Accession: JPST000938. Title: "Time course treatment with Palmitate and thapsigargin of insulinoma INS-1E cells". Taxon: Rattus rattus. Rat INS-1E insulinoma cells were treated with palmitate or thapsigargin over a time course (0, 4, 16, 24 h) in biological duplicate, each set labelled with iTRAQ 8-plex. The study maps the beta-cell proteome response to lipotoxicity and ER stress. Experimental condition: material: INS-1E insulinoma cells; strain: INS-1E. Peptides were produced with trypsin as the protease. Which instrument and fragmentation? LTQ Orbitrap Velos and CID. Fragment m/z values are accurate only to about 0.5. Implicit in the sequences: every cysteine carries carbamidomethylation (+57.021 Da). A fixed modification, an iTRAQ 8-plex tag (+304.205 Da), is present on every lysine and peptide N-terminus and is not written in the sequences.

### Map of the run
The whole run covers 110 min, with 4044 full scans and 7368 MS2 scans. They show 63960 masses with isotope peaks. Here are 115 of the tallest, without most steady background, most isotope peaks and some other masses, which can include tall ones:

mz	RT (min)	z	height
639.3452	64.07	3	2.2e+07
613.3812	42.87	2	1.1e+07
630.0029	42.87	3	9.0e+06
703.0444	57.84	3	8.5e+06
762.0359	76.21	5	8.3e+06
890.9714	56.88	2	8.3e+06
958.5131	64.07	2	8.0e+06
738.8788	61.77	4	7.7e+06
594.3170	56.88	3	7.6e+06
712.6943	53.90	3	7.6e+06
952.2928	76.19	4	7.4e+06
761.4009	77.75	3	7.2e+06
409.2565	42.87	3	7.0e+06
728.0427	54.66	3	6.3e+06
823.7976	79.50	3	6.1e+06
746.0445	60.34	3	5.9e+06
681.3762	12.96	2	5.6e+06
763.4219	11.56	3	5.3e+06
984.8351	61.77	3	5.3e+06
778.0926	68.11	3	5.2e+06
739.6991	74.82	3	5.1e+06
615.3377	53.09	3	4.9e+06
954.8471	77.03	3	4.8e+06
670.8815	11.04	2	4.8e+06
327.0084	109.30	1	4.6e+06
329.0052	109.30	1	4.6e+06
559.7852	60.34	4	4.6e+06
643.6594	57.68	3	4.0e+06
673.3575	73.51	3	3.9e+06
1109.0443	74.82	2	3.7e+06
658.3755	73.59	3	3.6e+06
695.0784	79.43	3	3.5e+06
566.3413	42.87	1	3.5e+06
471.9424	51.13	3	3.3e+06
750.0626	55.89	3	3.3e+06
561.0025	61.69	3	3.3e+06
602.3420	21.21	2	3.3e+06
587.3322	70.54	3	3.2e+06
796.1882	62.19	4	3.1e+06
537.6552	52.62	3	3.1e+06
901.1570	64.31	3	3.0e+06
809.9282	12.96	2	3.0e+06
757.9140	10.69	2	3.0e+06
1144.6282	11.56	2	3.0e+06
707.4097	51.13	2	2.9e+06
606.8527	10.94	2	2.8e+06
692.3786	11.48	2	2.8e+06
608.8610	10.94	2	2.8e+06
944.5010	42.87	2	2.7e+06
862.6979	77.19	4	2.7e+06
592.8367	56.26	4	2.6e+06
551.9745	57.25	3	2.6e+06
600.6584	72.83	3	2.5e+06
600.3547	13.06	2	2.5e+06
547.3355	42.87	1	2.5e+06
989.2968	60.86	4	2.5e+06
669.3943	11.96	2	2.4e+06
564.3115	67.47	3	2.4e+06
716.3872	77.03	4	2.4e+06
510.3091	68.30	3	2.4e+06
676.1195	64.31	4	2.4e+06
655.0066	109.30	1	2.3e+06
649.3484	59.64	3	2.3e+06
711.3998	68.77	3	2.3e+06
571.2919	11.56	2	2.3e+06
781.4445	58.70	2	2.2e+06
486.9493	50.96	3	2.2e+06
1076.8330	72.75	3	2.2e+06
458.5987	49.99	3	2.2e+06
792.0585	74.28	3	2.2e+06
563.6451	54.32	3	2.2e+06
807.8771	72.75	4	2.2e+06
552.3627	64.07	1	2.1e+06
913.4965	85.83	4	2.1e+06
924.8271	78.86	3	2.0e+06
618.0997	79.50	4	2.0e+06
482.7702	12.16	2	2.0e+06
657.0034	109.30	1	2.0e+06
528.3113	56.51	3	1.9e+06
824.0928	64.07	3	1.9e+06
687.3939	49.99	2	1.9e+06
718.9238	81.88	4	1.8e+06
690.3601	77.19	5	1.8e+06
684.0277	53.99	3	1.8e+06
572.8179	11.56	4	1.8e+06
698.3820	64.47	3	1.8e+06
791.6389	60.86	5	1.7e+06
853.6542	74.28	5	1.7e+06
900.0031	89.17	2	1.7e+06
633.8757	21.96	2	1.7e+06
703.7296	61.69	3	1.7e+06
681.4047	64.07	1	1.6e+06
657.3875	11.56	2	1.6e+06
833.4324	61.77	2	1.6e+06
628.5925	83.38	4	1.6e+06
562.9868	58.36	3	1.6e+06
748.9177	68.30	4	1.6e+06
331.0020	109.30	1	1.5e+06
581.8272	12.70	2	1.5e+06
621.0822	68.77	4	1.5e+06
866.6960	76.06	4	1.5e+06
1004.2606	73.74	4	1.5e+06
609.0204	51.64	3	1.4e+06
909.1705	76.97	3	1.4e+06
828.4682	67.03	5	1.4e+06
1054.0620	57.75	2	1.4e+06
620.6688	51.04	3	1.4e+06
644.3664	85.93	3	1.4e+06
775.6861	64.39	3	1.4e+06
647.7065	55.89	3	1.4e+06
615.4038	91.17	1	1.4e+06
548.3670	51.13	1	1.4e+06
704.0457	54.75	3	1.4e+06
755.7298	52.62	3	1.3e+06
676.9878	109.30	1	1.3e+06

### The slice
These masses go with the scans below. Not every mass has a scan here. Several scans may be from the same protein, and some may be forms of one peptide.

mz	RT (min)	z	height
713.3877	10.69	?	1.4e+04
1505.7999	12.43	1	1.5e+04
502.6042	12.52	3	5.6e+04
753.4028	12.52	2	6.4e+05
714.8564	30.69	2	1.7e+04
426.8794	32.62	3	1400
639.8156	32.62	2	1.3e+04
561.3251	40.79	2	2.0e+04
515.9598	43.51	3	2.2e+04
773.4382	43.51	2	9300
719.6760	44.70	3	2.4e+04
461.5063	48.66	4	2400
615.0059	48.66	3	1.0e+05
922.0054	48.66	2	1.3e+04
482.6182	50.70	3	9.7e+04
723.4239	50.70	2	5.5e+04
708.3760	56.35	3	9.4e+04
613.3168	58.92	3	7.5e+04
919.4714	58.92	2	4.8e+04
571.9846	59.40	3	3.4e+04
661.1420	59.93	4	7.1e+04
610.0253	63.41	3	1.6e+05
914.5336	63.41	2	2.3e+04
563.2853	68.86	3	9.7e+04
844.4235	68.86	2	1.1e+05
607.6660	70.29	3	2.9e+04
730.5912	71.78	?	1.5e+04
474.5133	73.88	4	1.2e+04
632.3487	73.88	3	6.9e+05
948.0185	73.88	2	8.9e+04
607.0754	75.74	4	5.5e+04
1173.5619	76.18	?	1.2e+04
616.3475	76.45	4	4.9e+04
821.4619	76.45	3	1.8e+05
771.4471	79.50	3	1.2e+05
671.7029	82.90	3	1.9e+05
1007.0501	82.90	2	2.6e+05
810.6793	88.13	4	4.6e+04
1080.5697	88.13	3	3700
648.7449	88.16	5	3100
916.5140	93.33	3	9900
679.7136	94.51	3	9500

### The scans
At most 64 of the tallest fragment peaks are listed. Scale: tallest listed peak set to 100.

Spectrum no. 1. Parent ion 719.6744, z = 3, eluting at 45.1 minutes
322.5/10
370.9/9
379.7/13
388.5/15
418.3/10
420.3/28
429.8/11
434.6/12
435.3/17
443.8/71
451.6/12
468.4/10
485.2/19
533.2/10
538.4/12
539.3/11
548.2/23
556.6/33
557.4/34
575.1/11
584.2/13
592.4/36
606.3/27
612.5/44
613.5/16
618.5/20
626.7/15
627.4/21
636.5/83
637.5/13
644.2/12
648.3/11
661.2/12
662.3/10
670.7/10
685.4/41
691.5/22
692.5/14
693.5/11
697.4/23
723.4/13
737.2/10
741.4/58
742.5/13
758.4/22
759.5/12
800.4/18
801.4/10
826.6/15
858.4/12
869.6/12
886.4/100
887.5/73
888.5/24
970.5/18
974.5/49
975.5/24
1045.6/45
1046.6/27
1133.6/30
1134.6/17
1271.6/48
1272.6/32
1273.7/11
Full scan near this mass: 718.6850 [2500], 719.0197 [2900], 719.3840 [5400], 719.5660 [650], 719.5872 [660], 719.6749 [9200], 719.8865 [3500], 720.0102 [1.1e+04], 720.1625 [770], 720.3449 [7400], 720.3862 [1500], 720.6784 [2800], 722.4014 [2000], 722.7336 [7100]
Putative peptide: DHSNQPEASSDSIFYR (99%)
From: Similar to human chromosome 6 open reading frame 132 (C9h6orf132, A0A8I6A9H1, Rattus norvegicus)
Fragment matches: y3 at 485.2 | y5 at 685.4 | y6 at 800.4 | y7 at 887.5 | y8 at 974.5 | y9 at 1045.6 | y11 at 1271.6 | y11++ at 636.5 | y15++ at 869.6 | b1 at 420.3 | b2 at 557.4 | b4 at 758.4 | b4++ at 379.7 | b5 at 886.4 | b5++ at 443.8 | b8++ at 592.4 | b11++ at 737.2 | b4-NH3 at 741.4 | b4-NH3 isotope at 742.5 | b4 isotope at 759.5 | y6 isotope at 801.4 | y7 isotope at 888.5 | y8 isotope at 975.5 | y9 isotope at 1046.6 | y11 isotope at 1272.6

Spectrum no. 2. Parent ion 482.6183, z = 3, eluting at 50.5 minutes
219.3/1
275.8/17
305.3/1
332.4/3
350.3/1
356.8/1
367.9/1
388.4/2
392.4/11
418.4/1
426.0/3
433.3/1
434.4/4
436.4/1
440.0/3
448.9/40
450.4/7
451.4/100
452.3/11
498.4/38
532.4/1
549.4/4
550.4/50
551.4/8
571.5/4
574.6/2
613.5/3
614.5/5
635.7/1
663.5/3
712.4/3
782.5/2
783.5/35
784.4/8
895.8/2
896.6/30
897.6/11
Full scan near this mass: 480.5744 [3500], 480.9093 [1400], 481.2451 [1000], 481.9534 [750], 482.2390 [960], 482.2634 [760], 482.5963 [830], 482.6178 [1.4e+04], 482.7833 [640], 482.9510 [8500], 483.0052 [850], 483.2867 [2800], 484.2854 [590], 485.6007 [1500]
Putative peptide: EYDALVK (99%)
From: Unconventional myosin-VI (Myo6, A0A8I6ACM8, Rattus norvegicus)
Fragment matches: y1 at 451.4 | y2 at 550.4 | y2++ at 275.8 | y3 at 663.5 | y3++ at 332.4 | b3 at 712.4 | b4 at 783.5 | b4++ at 392.4 | b5 at 896.6 | b5++ at 448.9 | b6++ at 498.4 | b5-H2O++ at 440.0 | y1 isotope at 452.3 | y2 isotope at 551.4 | b4 isotope at 784.4 | b5 isotope at 897.6

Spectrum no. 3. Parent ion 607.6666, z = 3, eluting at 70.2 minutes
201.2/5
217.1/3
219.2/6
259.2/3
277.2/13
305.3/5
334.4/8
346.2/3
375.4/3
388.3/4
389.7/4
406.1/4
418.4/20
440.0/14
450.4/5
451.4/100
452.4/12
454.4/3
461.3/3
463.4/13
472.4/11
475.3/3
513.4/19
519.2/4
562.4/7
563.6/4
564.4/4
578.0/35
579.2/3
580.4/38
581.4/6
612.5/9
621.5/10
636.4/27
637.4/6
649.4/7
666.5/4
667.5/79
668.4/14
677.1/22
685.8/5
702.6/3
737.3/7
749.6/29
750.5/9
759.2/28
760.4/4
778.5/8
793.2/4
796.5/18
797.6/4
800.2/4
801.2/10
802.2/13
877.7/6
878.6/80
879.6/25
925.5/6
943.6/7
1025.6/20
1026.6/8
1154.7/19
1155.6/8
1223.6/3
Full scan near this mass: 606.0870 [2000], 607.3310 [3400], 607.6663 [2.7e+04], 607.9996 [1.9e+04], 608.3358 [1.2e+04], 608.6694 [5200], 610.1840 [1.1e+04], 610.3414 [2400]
Putative peptide: LW(diox)IEFESEK (90%)
From: HECT-type E3 ubiquitin transferase (Nedd4l, A0A8I6AIV5, Rattus norvegicus)
Fragment matches: y1 at 451.4 | y2 at 580.4 | y3 at 667.5 | y3++ at 334.4 | y4 at 796.5 | y5 at 943.6 | y5++ at 472.4 | y8++ at 702.6 | b1 at 418.4 | b2 at 636.4 | b3 at 749.6 | b4 at 878.6 | b4++ at 440.0 | b5 at 1025.6 | b5++ at 513.4 | b6 at 1154.7 | b6++ at 578.0 | b7++ at 621.5 | y2-H2O at 562.4 | y3-H2O at 649.4 | y4-H2O at 778.5 | y5-H2O++ at 463.4 | b7-H2O++ at 612.5 | b8-H2O++ at 677.1 | y1 isotope at 452.4 | y2 isotope at 581.4 | b2 isotope at 637.4 | y3 isotope at 668.4 | b3 isotope at 750.5 | y4 isotope at 797.6 | b4 isotope at 879.6 | b5 isotope at 1026.6 | b6 isotope at 1155.6

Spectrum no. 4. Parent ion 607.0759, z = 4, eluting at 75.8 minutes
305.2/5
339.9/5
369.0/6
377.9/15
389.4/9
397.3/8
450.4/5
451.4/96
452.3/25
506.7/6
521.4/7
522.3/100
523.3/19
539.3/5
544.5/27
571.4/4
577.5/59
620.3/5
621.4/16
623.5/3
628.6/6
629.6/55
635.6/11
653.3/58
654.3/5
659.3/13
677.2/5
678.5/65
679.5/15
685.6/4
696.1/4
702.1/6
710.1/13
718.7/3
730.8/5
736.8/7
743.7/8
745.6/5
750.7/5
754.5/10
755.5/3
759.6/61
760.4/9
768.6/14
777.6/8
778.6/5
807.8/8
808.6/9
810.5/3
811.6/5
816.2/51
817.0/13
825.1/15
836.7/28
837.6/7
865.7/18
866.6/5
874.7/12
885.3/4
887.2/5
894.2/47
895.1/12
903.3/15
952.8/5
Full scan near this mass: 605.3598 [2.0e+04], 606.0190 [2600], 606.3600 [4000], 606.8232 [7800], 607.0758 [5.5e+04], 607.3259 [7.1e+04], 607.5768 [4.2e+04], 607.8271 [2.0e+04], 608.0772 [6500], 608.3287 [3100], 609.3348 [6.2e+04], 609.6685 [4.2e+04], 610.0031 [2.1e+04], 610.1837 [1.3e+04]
Putative peptide: FSNTGEDW(diox)YVLVGVAK (75%); another sequence or form (25%)
From: Splicing factor 3B subunit 3 (Sf3b3, E9PT66, Rattus norvegicus), if the peptide is right
Fragment matches: y1 at 451.4 | y2 at 522.3 | y3 at 621.4 | y4 at 678.5 | y5 at 777.6 | y5++ at 389.4 | y12++ at 836.7 | y13++ at 887.2 | b2 at 539.3 | b3 at 653.3 | b4 at 754.5 | b4++ at 377.9 | b5 at 811.6 | b10++ at 768.6 | b11++ at 825.1 | b12++ at 874.7 | b13++ at 903.3 | b2-H2O at 521.4 | b9-H2O++ at 710.1 | b11-H2O++ at 816.2 | b12-H2O++ at 865.7 | b13-H2O++ at 894.2 | b10-H2O++ or y5-H2O at 759.6 | y2 isotope at 523.3 | b3 isotope at 654.3 | y4 isotope at 679.5 | b4 isotope at 755.5

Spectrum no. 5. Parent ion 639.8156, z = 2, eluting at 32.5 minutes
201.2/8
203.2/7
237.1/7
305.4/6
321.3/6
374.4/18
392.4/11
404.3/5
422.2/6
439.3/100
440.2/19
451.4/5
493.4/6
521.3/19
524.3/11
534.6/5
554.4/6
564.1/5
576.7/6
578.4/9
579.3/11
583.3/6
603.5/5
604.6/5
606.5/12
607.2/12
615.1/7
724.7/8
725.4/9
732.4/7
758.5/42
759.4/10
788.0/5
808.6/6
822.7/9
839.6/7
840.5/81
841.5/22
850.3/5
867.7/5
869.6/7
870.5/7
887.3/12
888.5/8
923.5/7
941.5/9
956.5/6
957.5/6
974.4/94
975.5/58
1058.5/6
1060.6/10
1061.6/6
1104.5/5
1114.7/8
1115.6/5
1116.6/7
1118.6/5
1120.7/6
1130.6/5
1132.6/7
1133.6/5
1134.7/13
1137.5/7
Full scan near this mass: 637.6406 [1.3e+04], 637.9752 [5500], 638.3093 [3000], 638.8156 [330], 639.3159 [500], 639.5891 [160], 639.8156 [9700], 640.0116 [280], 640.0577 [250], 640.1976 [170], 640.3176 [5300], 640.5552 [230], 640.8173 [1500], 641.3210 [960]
Putative peptide: SEGFDTYR (99%)
From: Proliferating cell nuclear antigen (Pcna, P04961, Rattus norvegicus)
Fragment matches: y3 at 439.3 | y4 at 554.4 | y6 at 758.5 | y7 at 887.3 | b1 at 392.4 | b2 at 521.3 | b3 at 578.4 | b4 at 725.4 | b5 at 840.5 | b6 at 941.5 | b7 at 1104.5 | y2-NH3 at 321.3 | y3-NH3 at 422.2 | b6-H2O at 923.5 | a2 at 493.4 | y3 isotope at 440.2 | y6 isotope at 759.4 | b5 isotope at 841.5 | y7 isotope at 888.5

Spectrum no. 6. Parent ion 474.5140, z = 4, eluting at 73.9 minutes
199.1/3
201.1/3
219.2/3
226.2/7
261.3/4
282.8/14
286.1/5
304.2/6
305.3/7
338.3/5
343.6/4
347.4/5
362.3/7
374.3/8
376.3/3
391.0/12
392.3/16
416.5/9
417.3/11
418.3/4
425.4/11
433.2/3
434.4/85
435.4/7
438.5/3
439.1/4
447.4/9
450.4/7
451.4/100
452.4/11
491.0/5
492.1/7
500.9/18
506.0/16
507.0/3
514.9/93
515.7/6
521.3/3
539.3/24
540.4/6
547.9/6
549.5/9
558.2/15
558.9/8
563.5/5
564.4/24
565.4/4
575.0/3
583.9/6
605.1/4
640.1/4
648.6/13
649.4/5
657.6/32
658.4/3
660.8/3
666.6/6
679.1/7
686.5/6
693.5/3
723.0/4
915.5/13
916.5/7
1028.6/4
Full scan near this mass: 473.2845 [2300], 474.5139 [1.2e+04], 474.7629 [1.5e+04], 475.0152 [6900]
Putative peptide: SFFDNISSELK (99%)
From: LSM family member 14B (Lsm14b, A0A0G2JZY0, Rattus norvegicus)
Fragment matches: y1 at 451.4 | y1++ at 226.2 | y2 at 564.4 | y2++ at 282.8 | y3 at 693.5 | y4++ at 391.0 | y5++ at 434.4 | y6++ at 491.0 | y7++ at 547.9 | y9++ at 679.1 | b1 at 392.3 | b2 at 539.3 | b3 at 686.5 | b5 at 915.5 | b6 at 1028.6 | b6++ at 514.9 | b7++ at 558.2 | b10++ at 723.0 | y5-H2O++ at 425.4 | b2-H2O at 521.3 | b6-H2O++ at 506.0 | b7-H2O++ at 549.5 | b9-H2O++ at 657.6 | y1 isotope at 452.4 | b2 isotope at 540.4 | y2 isotope at 565.4 | b5 isotope at 916.5

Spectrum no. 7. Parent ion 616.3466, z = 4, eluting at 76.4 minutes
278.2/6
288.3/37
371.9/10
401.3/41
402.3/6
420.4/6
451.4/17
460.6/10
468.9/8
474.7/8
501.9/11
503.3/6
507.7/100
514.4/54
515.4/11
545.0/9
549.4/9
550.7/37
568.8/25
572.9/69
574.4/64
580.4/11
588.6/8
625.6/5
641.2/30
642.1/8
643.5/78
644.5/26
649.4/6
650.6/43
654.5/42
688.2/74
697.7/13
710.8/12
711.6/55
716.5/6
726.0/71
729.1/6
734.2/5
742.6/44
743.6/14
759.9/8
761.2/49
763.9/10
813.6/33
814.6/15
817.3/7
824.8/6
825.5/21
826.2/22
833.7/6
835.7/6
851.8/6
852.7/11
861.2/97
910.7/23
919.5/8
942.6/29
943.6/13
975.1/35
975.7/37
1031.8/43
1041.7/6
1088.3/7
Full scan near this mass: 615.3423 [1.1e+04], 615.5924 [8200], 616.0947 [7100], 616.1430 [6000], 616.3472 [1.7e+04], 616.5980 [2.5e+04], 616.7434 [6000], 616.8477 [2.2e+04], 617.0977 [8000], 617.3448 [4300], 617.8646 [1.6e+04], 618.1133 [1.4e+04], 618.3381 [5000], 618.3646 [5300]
Putative peptide: DEYKYNVEAVELLIR (99%)
From: CCR4-NOT transcription complex, subunit 1 (Cnot1, G3V7M0, Rattus norvegicus)
Fragment matches: y2 at 288.3 | y3 at 401.3 | y4 at 514.4 | y5 at 643.5 | y6 at 742.6 | y6++ at 371.9 | y7 at 813.6 | y8 at 942.6 | y9 at 1041.7 | b1 at 420.4 | b2 at 549.4 | b4++ at 572.9 | b5++ at 654.5 | b6++ at 711.6 | b7++ at 761.2 | b8++ at 825.5 | b9++ at 861.2 | b10++ at 910.7 | b11++ at 975.1 | b12++ at 1031.8 | b13++ at 1088.3 | y3 isotope at 402.3 | y4 isotope at 515.4 | y5 isotope at 644.5 | y6 isotope at 743.6 | y7 isotope at 814.6 | y8 isotope at 943.6

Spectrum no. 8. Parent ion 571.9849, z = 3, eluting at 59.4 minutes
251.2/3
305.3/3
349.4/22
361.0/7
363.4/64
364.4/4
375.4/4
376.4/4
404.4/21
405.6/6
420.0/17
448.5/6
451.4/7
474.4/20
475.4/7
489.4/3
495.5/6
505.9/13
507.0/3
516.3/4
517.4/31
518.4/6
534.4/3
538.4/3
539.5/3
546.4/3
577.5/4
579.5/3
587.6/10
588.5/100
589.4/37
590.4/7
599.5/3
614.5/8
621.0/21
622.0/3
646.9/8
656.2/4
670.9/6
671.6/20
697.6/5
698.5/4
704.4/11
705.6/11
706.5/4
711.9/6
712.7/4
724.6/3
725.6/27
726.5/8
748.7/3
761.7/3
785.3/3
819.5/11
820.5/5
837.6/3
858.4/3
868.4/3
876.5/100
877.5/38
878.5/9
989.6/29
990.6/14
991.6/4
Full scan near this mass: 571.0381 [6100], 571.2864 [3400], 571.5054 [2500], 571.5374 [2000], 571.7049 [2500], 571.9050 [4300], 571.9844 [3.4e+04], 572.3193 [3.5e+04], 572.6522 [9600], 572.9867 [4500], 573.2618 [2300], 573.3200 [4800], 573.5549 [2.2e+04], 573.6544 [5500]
Putative peptide: VLAHIGDDDVTVR (99%)
From: Disintegrin and metalloproteinase domain-containing protein 17 (Adam17, Q9Z1K9, Rattus norvegicus)
Fragment matches: y3 at 375.4 | y4 at 474.4 | y5 at 589.4 | y6 at 704.4 | y7 at 819.5 | y8 at 876.5 | y9 at 989.6 | y9++ at 495.5 | y11++ at 599.5 | b1 at 404.4 | b2 at 517.4 | b3 at 588.5 | b4 at 725.6 | b4++ at 363.4 | b5++ at 420.0 | b6++ at 448.5 | b7++ at 505.9 | b9++ at 621.0 | y8-H2O at 858.4 | a2 at 489.4 | y4 isotope at 475.4 | b2 isotope at 518.4 | y5 isotope at 590.4 | b4 isotope at 726.5 | y7 isotope at 820.5 | y8 isotope at 877.5 | y9 isotope at 990.6

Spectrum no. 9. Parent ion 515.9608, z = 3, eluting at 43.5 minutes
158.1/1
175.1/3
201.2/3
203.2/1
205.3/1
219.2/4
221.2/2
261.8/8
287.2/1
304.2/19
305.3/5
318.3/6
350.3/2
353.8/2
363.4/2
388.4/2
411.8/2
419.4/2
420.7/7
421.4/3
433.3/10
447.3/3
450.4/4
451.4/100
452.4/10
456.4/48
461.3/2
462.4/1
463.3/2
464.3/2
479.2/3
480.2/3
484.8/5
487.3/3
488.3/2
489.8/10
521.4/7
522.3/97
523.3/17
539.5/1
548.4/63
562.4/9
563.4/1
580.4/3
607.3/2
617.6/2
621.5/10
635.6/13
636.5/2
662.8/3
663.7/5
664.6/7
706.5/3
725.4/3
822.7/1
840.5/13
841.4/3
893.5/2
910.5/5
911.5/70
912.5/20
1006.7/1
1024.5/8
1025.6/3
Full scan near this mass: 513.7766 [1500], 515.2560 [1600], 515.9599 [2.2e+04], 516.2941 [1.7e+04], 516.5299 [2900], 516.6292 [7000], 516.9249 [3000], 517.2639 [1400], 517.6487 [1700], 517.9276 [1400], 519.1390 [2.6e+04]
Putative peptide: QEYDALAK (99%)
From: THO complex subunit 7 (Thoc7, A0A8I6ABD9, Rattus norvegicus)
Fragment matches: y1 at 451.4 | y2 at 522.3 | y2++ at 261.8 | y3 at 635.6 | y3++ at 318.3 | y4 at 706.5 | b1 at 433.3 | b2 at 562.4 | b3 at 725.4 | b4 at 840.5 | b4++ at 420.7 | b5 at 911.5 | b5++ at 456.4 | b6 at 1024.5 | b7++ at 548.4 | b5-H2O at 893.5 | b5-H2O++ at 447.3 | y1 isotope at 452.4 | y2 isotope at 523.3 | b2 isotope at 563.4 | y3 isotope at 636.5 | b4 isotope at 841.4 | b5 isotope at 912.5 | b6 isotope at 1025.6

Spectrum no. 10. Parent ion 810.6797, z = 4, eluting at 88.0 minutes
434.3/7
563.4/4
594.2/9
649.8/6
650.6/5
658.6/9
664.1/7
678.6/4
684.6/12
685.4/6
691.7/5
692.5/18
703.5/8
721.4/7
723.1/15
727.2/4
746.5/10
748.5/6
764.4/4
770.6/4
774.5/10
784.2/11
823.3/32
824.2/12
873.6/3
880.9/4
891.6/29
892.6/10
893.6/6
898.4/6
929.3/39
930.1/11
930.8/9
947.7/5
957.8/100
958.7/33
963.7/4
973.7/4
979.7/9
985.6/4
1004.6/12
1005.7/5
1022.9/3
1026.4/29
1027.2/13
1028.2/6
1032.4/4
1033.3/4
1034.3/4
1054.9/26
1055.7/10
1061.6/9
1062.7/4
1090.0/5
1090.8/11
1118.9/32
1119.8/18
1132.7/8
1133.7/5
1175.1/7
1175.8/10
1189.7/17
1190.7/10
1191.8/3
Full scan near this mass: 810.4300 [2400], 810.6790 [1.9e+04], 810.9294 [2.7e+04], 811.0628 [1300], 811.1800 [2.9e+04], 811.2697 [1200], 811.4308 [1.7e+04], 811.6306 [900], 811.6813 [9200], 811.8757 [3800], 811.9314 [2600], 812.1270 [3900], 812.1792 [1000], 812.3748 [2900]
Putative peptide: EEGTAVLGAGHGPDAEEEFLRQLAGLLR (99%)
From: Family with sequence similarity 98, member C (Fam98c, F1LQ27, Rattus norvegicus)
Fragment matches: y7 at 770.6 | y10++ at 594.2 | y11++ at 658.6 | y12++ at 723.1 | y14++ at 823.3 | y16++ at 929.3 | y17++ at 957.8 | y18++ at 1026.4 | y18+++ at 684.6 | y19++ at 1054.9 | y20++ at 1090.0 | y21++ at 1118.9 | y22++ at 1175.1 | y22+++ at 784.2 | b1 at 434.3 | b2 at 563.4 | b4 at 721.4 | b6 at 891.6 | b7 at 1004.6 | b8 at 1061.6 | b9 at 1132.7 | b10 at 1189.7 | b12++ at 692.5 | b16++ at 898.4 | b5-H2O at 774.5 | b6-H2O at 873.6 | y19+++ or b4-H2O at 703.5 | b6 isotope at 892.6 | b7 isotope at 1005.7 | b8 isotope at 1062.7 | b9 isotope at 1133.7 | b10 isotope at 1190.7

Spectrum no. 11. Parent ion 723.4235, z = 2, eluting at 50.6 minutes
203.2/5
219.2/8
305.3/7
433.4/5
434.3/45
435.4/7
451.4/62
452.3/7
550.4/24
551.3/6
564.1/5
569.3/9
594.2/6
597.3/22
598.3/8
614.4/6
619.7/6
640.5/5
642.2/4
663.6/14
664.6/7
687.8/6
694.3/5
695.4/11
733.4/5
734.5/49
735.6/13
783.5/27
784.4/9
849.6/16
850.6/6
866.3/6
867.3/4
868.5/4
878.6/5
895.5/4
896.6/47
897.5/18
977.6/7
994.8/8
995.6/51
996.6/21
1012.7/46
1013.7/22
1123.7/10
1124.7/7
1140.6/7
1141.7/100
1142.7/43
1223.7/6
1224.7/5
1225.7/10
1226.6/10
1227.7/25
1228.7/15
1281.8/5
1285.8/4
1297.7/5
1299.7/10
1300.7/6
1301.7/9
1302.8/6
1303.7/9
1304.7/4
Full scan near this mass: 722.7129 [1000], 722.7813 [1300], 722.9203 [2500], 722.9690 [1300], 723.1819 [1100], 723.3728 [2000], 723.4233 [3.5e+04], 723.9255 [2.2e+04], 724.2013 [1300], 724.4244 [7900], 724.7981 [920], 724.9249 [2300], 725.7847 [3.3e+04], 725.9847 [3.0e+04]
The same neutral mass as scan 2, in a different charge state and at about the same time. Recurring here: that scan's b4, b5, y1, y2 and y3.
Putative peptide: EYDALVK (99%)
From: Unconventional myosin-VI (Myo6, A0A8I6ACM8, Rattus norvegicus)
Fragment matches: y1 at 451.4 | y2 at 550.4 | y3 at 663.6 | y4 at 734.5 | y5 at 849.6 | y6 at 1012.7 | b1 at 434.3 | b2 at 597.3 | b4 at 783.5 | b5 at 896.6 | b6 at 995.6 | y1-H2O at 433.4 | y6-H2O at 994.8 | b3-H2O at 694.3 | b5-H2O at 878.6 | b6-H2O at 977.6 | a2 at 569.3 | a5 at 868.5 | b1 isotope at 435.4 | y1 isotope at 452.3 | y2 isotope at 551.3 | b2 isotope at 598.3 | y3 isotope at 664.6 | y4 isotope at 735.6 | b4 isotope at 784.4 | y5 isotope at 850.6 | b5 isotope at 897.5 | b6 isotope at 996.6 | y6 isotope at 1013.7

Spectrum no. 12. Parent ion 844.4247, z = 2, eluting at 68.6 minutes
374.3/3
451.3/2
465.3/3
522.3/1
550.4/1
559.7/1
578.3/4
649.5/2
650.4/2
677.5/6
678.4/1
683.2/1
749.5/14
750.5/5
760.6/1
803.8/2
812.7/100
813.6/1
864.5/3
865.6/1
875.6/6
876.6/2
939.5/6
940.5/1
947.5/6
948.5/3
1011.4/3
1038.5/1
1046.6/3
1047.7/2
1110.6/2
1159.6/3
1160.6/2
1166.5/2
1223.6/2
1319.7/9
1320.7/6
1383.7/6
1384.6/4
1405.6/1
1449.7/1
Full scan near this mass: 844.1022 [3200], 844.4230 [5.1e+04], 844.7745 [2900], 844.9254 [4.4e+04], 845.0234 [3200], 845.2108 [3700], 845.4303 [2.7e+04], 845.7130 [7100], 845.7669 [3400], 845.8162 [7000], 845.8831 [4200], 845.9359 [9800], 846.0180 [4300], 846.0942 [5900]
Putative peptide: CLVM(ox)DVQAFER (99%)
From: cAMP-dependent protein kinase type II-alpha regulatory subunit (Prkar2a, P12368, Rattus norvegicus)
Fragment matches: y3 at 451.3 | y5 at 650.4 | y6 at 749.5 | y7 at 864.5 | y8 at 1011.4 | y10 at 1223.6 | b1 at 465.3 | b2 at 578.3 | b3 at 677.5 | b5 at 939.5 | a2 at 550.4 | a3 at 649.5 | b3 isotope at 678.4 | y6 isotope at 750.5 | y7 isotope at 865.6 | b5 isotope at 940.5

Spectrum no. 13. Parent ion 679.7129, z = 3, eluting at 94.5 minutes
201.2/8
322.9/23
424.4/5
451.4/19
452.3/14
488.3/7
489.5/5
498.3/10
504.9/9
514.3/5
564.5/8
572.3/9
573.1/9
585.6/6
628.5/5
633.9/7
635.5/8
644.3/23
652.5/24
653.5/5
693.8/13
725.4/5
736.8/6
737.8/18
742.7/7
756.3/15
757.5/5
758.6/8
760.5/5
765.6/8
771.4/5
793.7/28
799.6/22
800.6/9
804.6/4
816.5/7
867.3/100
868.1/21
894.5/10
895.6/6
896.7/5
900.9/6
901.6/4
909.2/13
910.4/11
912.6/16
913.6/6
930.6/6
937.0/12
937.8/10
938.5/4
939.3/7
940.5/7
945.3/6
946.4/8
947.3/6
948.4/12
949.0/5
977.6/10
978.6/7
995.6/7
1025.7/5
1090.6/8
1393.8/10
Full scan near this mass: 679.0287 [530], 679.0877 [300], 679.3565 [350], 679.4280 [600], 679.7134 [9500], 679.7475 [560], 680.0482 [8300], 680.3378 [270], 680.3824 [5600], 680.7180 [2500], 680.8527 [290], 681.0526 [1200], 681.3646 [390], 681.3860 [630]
Putative peptide: FAELETILGDIERAR (99%)
From: Crooked neck-like protein 1 (Crnkl1, P63155, Rattus norvegicus)
Fragment matches: y5 at 644.3 | y5++ at 322.9 | y7 at 816.5 | y10++ at 572.3 | y12++ at 693.8 | y14++ at 793.7 | b3 at 652.5 | b4 at 765.6 | b5 at 894.5 | b6 at 995.6 | b6++ at 498.3 | b10 at 1393.8 | y4-NH3 at 514.3 | y9-NH3 at 1025.7 | b6-H2O at 977.6 | b7-H2O at 1090.6 | a1 at 424.4 | b3 isotope at 653.5 | b5 isotope at 895.6 | b6-H2O isotope at 978.6

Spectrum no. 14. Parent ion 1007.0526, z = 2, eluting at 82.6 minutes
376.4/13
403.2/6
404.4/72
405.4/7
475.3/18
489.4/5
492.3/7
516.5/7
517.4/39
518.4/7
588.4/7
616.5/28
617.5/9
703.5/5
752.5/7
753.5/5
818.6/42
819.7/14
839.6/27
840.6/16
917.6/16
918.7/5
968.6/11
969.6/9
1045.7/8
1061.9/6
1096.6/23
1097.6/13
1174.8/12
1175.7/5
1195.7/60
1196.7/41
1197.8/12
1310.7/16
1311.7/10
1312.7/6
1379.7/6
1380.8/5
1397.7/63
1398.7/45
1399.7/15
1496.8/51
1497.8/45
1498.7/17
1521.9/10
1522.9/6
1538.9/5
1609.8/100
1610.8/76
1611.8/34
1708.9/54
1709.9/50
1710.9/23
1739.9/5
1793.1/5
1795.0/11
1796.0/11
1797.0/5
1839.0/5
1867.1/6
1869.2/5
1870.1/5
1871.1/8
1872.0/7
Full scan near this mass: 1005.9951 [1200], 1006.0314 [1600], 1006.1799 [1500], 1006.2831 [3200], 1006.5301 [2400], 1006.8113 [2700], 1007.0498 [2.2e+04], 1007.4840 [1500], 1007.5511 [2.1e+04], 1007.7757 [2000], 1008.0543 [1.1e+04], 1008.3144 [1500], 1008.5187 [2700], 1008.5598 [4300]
Putative peptide: VIVSDVQESFIW(diox)VR (90%)
From: Splicing factor 3B subunit 3 (Sf3b3, E9PT66, Rattus norvegicus)
Fragment matches: y3 at 492.3 | y5 at 752.5 | y6 at 839.6 | y7 at 968.6 | y8 at 1096.6 | y9 at 1195.7 | y10 at 1310.7 | y11 at 1397.7 | y12 at 1496.8 | y13 at 1609.8 | b1 at 404.4 | b2 at 517.4 | b3 at 616.5 | b4 at 703.5 | b5 at 818.6 | b6 at 917.6 | b7 at 1045.7 | b8 at 1174.8 | b11 at 1521.9 | b12 at 1739.9 | b13 at 1839.0 | y3-NH3 at 475.3 | y11-H2O at 1379.7 | a1 at 376.4 | a2 at 489.4 | b1 isotope at 405.4 | b2 isotope at 518.4 | b3 isotope at 617.5 | b5 isotope at 819.7 | y6 isotope at 840.6 | b6 isotope at 918.7 | y8 isotope at 1097.6 | b8 isotope at 1175.7 | y9 isotope at 1196.7 | y10 isotope at 1311.7 | y11 isotope at 1398.7 | y12 isotope at 1497.8 | b11 isotope at 1522.9 | y13 isotope at 1610.8

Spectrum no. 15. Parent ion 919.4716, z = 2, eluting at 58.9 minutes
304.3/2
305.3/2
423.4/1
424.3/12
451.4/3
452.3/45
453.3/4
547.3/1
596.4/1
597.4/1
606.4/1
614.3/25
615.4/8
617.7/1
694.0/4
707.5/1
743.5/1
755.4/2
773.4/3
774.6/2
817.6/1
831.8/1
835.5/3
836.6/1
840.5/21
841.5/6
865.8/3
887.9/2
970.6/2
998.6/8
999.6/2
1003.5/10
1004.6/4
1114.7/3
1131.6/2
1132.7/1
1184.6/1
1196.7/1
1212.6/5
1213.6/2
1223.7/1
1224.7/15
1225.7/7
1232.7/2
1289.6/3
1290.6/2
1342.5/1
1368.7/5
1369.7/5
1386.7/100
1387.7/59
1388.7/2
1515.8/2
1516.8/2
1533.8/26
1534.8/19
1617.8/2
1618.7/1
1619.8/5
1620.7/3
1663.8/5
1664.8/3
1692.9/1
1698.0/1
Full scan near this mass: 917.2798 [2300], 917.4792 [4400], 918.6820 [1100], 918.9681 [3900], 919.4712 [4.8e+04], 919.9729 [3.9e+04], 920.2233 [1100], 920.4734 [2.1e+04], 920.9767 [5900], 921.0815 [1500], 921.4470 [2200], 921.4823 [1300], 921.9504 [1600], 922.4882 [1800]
Putative peptide: FPGTQYPEPGGLDR (99%)
From: Similar to human chromosome 6 open reading frame 132 (C9h6orf132, A0A8I6A9H1, Rattus norvegicus)
Fragment matches: y6 at 614.3 | y8 at 840.5 | y9 at 1003.5 | y12 at 1289.6 | y13 at 1386.7 | y13++ at 694.0 | b1 at 452.3 | b5 at 835.5 | b6 at 998.6 | b8 at 1224.7 | b13 at 1663.8 | y10-NH3 at 1114.7 | y13-H2O at 1368.7 | a1 at 424.3 | b1 isotope at 453.3 | y6 isotope at 615.4 | b5 isotope at 836.6 | y8 isotope at 841.5 | b6 isotope at 999.6 | y9 isotope at 1004.6 | b8 isotope at 1225.7 | y12 isotope at 1290.6 | y13 isotope at 1387.7 | b13 isotope at 1664.8

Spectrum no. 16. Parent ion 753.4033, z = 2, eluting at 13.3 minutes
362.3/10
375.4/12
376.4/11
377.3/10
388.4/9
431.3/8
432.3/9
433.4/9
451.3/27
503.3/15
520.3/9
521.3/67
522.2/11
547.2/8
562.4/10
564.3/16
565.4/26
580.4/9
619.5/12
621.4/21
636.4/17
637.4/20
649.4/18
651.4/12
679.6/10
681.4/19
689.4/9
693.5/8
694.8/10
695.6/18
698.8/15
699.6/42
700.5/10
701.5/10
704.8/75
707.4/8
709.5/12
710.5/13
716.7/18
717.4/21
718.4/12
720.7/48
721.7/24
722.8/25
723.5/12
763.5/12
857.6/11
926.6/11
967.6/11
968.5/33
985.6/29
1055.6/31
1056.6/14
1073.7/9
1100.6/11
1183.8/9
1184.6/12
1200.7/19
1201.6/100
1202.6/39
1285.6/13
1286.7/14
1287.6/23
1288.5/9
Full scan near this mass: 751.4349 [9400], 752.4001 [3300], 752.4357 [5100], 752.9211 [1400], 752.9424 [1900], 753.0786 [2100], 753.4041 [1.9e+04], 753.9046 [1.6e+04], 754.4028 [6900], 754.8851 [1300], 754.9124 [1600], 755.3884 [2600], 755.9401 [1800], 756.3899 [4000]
Putative peptide: TDQNYEK (90%)
From: Leucine--tRNA ligase, cytoplasmic (Lars1, Q5PPJ6, Rattus norvegicus)
Fragment matches: y1 at 451.3 | y2 at 580.4 | y4 at 857.6 | y5 at 985.6 | y6 at 1100.6 | b2 at 521.3 | b3 at 649.4 | b4 at 763.5 | b5 at 926.6 | b6 at 1055.6 | y2-H2O at 562.4 | y5-NH3 at 968.5 | b2-H2O at 503.3 | a3 at 621.4 | b2 isotope at 522.2 | b6 isotope at 1056.6

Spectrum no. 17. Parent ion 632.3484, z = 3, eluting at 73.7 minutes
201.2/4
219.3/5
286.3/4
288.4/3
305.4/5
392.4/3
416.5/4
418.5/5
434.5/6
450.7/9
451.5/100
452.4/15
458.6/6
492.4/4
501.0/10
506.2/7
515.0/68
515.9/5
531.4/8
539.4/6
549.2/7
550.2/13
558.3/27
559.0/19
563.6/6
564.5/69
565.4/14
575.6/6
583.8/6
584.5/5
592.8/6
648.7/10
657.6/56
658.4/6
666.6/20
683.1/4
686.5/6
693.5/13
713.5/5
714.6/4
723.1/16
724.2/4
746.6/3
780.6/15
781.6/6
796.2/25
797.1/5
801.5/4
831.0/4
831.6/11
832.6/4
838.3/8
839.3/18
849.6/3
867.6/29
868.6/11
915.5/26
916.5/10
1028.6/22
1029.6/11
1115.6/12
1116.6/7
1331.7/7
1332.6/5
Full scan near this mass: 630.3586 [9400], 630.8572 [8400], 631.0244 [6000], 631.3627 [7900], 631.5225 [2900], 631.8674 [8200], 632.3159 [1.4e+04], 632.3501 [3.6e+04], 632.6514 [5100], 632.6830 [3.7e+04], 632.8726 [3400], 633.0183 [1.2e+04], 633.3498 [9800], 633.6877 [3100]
The same neutral mass as scan 6, at another charge and at about the same time. Shared peaks include scan 6's b5, b6, b6++, b7++, b10++, y1, y2 and y3.
Putative peptide: SFFDNISSELK (99%)
From: LSM family member 14B (Lsm14b, A0A0G2JZY0, Rattus norvegicus)
Fragment matches: y1 at 451.5 | y2 at 564.5 | y3 at 693.5 | y4 at 780.6 | y5 at 867.6 | b1 at 392.4 | b2 at 539.4 | b3 at 686.5 | b4 at 801.5 | b5 at 915.5 | b6 at 1028.6 | b6++ at 515.0 | b7 at 1115.6 | b7++ at 558.3 | b9 at 1331.7 | b9++ at 666.6 | b10++ at 723.1 | y5-H2O at 849.6 | b9-H2O++ at 657.6 | y1 isotope at 452.4 | y2 isotope at 565.4 | y4 isotope at 781.6 | y5 isotope at 868.6 | b5 isotope at 916.5 | b6 isotope at 1029.6 | b7 isotope at 1116.6 | b9 isotope at 1332.6

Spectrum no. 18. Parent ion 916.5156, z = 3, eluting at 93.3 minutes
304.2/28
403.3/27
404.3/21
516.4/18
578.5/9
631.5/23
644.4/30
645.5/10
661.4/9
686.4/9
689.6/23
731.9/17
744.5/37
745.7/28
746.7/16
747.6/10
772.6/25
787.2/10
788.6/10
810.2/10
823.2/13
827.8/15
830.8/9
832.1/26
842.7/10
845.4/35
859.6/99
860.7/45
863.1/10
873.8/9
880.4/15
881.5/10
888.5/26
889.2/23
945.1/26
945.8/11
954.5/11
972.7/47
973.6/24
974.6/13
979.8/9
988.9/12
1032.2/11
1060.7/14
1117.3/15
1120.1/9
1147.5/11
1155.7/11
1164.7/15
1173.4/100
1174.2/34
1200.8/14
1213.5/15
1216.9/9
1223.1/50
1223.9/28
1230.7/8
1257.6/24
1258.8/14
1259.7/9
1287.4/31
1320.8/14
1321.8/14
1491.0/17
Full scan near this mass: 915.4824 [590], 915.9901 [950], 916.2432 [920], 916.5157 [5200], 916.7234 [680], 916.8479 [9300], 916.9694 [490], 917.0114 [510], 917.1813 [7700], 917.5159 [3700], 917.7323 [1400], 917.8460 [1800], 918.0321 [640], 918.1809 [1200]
Putative peptide: VQVLTAGSLM(ox)GLGDIISQQLVER (99%)
From: Mitochondrial inner membrane protein Mpv17 (Mpv17, Q5BK62, Rattus norvegicus)
Fragment matches: y2 at 304.2 | y3 at 403.3 | y4 at 516.4 | y5 at 644.4 | y6 at 772.6 | y7 at 859.6 | y8 at 972.7 | y10 at 1200.8 | y11 at 1257.6 | b3 at 631.5 | b4 at 744.5 | b8 at 1060.7 | b10 at 1320.8 | b11++ at 689.6 | b12 at 1491.0 | b14++ at 832.1 | b16++ at 945.1 | b17++ at 988.9 | b20++ at 1173.4 | b21++ at 1223.1 | b22++ at 1287.4 | b9-H2O at 1155.7 | b14-H2O++ at 823.2 | b17-H2O++ at 979.8 | y5 isotope at 645.5 | y7 isotope at 860.7 | y11 isotope at 1258.8 | b10 isotope at 1321.8

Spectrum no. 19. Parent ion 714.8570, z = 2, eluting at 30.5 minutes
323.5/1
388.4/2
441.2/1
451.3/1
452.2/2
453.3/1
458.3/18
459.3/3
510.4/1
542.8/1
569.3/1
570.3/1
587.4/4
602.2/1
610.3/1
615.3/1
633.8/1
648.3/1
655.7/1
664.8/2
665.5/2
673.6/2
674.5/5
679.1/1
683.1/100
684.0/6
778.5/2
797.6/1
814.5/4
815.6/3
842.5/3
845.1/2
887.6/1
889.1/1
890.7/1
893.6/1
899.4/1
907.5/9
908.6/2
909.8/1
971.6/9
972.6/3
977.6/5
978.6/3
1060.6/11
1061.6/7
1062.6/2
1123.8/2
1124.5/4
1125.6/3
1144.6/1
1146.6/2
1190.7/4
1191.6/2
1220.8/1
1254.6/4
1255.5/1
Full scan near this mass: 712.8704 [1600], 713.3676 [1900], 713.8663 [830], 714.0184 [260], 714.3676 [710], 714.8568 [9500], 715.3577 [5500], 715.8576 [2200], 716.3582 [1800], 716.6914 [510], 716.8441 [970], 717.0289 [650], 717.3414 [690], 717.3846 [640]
Putative peptide: M(ox)YNIEPADR (99%)
From: Ubiquitin-like modifier activating enzyme 6 (Uba6, A0ABK0LTY5, Rattus norvegicus)
Fragment matches: y4 at 458.3 | y8 at 977.6 | b1 at 452.2 | b4 at 842.5 | b5 at 971.6 | b8 at 1254.6 | y4 isotope at 459.3 | b5 isotope at 972.6 | y8 isotope at 978.6 | b8 isotope at 1255.5

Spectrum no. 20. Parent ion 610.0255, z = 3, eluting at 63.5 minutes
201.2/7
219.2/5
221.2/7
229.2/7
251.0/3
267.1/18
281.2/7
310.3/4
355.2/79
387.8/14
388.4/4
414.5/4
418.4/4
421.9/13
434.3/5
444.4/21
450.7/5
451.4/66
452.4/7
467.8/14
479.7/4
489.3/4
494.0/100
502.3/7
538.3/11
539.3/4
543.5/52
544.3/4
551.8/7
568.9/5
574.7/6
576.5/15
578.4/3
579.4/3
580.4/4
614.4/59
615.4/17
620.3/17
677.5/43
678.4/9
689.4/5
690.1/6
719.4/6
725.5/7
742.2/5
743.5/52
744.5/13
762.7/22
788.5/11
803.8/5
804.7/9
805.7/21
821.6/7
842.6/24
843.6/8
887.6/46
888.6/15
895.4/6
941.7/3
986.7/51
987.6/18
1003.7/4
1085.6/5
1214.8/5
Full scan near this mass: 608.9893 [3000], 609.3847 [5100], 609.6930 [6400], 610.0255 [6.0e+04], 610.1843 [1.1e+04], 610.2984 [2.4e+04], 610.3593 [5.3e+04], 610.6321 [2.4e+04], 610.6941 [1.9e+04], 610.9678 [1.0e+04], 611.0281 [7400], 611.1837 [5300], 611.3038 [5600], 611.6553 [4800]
Putative peptide: SADVPLVVEYK (99%)
From: Proliferating cell nuclear antigen (Pcna, P04961, Rattus norvegicus)
Fragment matches: y1 at 451.4 | y2 at 614.4 | y3 at 743.5 | y4 at 842.6 | y4++ at 421.9 | y5 at 941.7 | y7++ at 576.5 | b3 at 578.4 | b4 at 677.5 | b5++ at 387.8 | b6 at 887.6 | b6++ at 444.4 | b7 at 986.7 | b7++ at 494.0 | b8 at 1085.6 | b8++ at 543.5 | b9 at 1214.8 | b10++ at 689.4 | y1-NH3 at 434.3 | y3-H2O at 725.5 | y1 isotope at 452.4 | y2 isotope at 615.4 | b4 isotope at 678.4 | y3 isotope at 744.5 | y4 isotope at 843.6 | b6 isotope at 888.6 | b7 isotope at 987.6

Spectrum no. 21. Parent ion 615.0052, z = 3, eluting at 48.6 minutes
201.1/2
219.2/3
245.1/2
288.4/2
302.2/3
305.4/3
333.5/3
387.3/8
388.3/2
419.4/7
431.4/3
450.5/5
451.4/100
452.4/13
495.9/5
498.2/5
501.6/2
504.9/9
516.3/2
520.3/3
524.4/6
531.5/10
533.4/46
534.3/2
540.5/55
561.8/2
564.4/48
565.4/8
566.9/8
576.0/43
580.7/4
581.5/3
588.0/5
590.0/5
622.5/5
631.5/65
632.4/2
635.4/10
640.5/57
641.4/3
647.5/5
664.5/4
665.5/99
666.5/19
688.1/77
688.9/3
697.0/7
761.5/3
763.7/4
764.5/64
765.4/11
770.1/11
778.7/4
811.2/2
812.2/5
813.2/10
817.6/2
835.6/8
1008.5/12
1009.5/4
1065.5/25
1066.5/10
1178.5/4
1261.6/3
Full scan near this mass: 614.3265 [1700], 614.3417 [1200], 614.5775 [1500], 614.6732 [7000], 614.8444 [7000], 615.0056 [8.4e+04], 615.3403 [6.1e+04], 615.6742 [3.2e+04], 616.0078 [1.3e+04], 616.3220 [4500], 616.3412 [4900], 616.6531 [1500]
Putative peptide: NTDEPM(ox)GITLK (99%)
From: Peripheral plasma membrane protein CASK (Cask, Q62915, Rattus norvegicus)
Fragment matches: y1 at 451.4 | y2 at 564.4 | y3 at 665.5 | y3++ at 333.5 | y4 at 778.7 | y5 at 835.6 | y7++ at 540.5 | b1 at 419.4 | b2 at 520.3 | b3 at 635.4 | b4 at 764.5 | b5++ at 431.4 | b6 at 1008.5 | b6++ at 504.9 | b7 at 1065.5 | b7++ at 533.4 | b8 at 1178.5 | b8++ at 590.0 | b9++ at 640.5 | b10++ at 697.0 | y3-H2O at 647.5 | y5-H2O at 817.6 | y7-H2O++ at 531.5 | b6-H2O++ at 495.9 | b7-H2O++ at 524.4 | b9-H2O at 1261.6 | b9-H2O++ at 631.5 | b10-H2O++ at 688.1 | y1 isotope at 452.4 | y2 isotope at 565.4 | y3 isotope at 666.5 | b4 isotope at 765.4 | b6 isotope at 1009.5 | b7 isotope at 1066.5

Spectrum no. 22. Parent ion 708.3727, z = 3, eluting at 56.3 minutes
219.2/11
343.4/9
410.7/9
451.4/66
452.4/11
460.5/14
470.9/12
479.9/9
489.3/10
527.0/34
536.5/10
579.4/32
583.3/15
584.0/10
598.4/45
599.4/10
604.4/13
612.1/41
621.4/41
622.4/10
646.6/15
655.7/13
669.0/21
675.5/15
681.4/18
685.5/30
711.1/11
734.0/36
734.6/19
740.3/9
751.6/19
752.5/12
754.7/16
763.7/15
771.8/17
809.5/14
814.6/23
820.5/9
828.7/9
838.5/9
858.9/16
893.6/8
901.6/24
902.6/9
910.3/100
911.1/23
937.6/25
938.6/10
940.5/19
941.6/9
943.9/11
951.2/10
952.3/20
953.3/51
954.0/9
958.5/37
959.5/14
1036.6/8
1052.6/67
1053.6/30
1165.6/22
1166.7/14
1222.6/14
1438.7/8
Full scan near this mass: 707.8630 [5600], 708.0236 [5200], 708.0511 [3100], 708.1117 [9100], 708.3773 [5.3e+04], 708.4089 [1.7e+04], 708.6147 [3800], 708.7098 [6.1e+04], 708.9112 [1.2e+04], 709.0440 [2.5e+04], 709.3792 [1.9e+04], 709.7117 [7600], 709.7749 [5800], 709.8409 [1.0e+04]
Putative peptide: LGFEVDAEGFITHVER (99%)
From: Signal-induced proliferation-associated protein 1 (Sipa1, Q6I7S1, Rattus norvegicus)
Fragment matches: y6 at 754.7 | y7 at 901.6 | y7++ at 451.4 | y8 at 958.5 | y8++ at 479.9 | b7 at 1036.6 | b8 at 1165.6 | b8++ at 583.3 | b9 at 1222.6 | b9++ at 612.1 | b10++ at 685.5 | b14++ at 910.3 | y8-H2O++ at 470.9 | b3-H2O at 604.4 | a6 at 937.6 | b4 or y13++ at 751.6 | y7 isotope at 902.6 | y8 isotope at 959.5 | b8 isotope at 1166.7

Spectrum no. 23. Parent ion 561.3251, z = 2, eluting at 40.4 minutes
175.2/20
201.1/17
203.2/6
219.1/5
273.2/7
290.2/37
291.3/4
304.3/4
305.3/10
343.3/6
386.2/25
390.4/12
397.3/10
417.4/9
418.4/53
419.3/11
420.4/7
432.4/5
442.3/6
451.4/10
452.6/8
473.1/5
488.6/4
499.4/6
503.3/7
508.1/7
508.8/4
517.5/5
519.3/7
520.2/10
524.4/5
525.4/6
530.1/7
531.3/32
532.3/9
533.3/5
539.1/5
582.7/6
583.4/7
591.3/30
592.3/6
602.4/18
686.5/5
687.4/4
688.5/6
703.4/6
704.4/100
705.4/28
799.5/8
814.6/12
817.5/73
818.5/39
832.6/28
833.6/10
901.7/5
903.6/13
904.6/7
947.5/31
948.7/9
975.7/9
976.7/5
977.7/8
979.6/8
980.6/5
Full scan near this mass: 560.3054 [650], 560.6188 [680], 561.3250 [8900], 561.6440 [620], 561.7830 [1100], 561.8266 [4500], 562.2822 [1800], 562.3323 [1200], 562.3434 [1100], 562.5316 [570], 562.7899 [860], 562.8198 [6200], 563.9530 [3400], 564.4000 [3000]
Putative peptide: ILATEDR (98%)
From: Ras-related protein Rab-9A (Rab9a, Q99P75, Rattus norvegicus)
Fragment matches: y1 at 175.2 | y2 at 290.2 | y4 at 520.2 | y5 at 591.3 | y6 at 704.4 | b1 at 418.4 | b2 at 531.3 | b3 at 602.4 | b4 at 703.4 | b5 at 832.6 | b6 at 947.5 | y2-NH3 at 273.2 | a1 at 390.4 | b2 isotope at 532.3 | y5 isotope at 592.3 | y6 isotope at 705.4 | b5 isotope at 833.6 | b6 isotope at 948.7

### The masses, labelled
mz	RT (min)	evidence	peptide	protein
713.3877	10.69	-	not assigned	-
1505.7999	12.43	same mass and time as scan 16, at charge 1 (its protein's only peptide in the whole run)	TDQNYEK	Lars1 (rests on one peptide)
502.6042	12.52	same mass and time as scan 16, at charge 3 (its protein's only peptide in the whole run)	TDQNYEK	Lars1 (rests on one peptide)
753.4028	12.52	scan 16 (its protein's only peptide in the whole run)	TDQNYEK	Lars1 (rests on one peptide)
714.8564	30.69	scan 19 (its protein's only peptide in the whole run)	M(ox)YNIEPADR	Uba6 (rests on one peptide)
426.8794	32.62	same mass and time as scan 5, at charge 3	SEGFDTYR	Pcna
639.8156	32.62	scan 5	SEGFDTYR	Pcna
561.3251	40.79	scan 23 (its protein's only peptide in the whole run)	ILATEDR	Rab9a (rests on one peptide)
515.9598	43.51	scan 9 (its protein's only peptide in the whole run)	QEYDALAK	Thoc7 (rests on one peptide)
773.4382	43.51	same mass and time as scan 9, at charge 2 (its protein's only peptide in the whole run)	QEYDALAK	Thoc7 (rests on one peptide)
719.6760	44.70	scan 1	DHSNQPEASSDSIFYR	C9h6orf132
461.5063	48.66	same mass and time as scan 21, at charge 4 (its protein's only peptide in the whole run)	NTDEPM(ox)GITLK	Cask (rests on one peptide)
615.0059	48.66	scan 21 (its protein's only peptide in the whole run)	NTDEPM(ox)GITLK	Cask (rests on one peptide)
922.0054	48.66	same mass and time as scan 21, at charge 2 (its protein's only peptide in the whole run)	NTDEPM(ox)GITLK	Cask (rests on one peptide)
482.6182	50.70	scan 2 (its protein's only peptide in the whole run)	EYDALVK	Myo6 (rests on one peptide)
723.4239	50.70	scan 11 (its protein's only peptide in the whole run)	EYDALVK	Myo6 (rests on one peptide)
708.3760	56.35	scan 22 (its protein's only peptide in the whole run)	LGFEVDAEGFITHVER	Sipa1 (rests on one peptide)
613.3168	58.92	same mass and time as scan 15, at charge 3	FPGTQYPEPGGLDR	C9h6orf132
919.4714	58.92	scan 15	FPGTQYPEPGGLDR	C9h6orf132
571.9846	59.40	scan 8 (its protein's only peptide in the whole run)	VLAHIGDDDVTVR	Adam17 (rests on one peptide)
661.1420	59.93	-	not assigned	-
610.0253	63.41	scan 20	SADVPLVVEYK	Pcna
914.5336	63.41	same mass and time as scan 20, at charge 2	SADVPLVVEYK	Pcna
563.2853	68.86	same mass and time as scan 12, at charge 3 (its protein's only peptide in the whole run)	CLVM(ox)DVQAFER	Prkar2a (rests on one peptide)
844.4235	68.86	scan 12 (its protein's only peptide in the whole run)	CLVM(ox)DVQAFER	Prkar2a (rests on one peptide)
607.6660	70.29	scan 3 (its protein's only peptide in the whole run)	LW(diox)IEFESEK	Nedd4l (rests on one peptide)
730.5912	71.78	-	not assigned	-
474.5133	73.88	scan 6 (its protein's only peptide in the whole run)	SFFDNISSELK	Lsm14b (rests on one peptide)
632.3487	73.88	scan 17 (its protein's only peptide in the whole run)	SFFDNISSELK	Lsm14b (rests on one peptide)
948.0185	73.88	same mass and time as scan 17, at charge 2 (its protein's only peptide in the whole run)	SFFDNISSELK	Lsm14b (rests on one peptide)
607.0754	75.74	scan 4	FSNTGEDW(diox)YVLVGVAK (uncertain)	Sf3b3, if the peptide is right
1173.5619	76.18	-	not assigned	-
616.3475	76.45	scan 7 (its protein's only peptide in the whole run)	DEYKYNVEAVELLIR	Cnot1 (rests on one peptide)
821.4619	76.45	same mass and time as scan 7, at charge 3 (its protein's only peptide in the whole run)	DEYKYNVEAVELLIR	Cnot1 (rests on one peptide)
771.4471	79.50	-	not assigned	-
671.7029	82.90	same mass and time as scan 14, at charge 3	VIVSDVQESFIW(diox)VR	Sf3b3
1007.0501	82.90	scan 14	VIVSDVQESFIW(diox)VR	Sf3b3
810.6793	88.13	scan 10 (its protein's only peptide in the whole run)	EEGTAVLGAGHGPDAEEEFLRQLAGLLR	Fam98c (rests on one peptide)
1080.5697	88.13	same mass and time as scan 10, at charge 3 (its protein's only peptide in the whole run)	EEGTAVLGAGHGPDAEEEFLRQLAGLLR	Fam98c (rests on one peptide)
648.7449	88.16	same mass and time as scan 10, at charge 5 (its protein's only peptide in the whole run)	EEGTAVLGAGHGPDAEEEFLRQLAGLLR	Fam98c (rests on one peptide)
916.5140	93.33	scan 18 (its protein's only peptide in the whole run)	VQVLTAGSLM(ox)GLGDIISQQLVER	Mpv17 (rests on one peptide)
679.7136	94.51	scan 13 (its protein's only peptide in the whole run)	FAELETILGDIERAR	Crnkl1 (rests on one peptide)

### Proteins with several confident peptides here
- Scans 1 and 15: 2 peptides of Similar to human chromosome 6 open reading frame 132 (C9h6orf132, A0A8I6A9H1, Rattus norvegicus). These scans cover residues 927-942 and 1093-1106 of its 1249 residues.
- Scans 5 and 20: 2 peptides of Proliferating cell nuclear antigen (Pcna, P04961, Rattus norvegicus). These scans cover residues 54-61 and 230-240 of its 261 residues.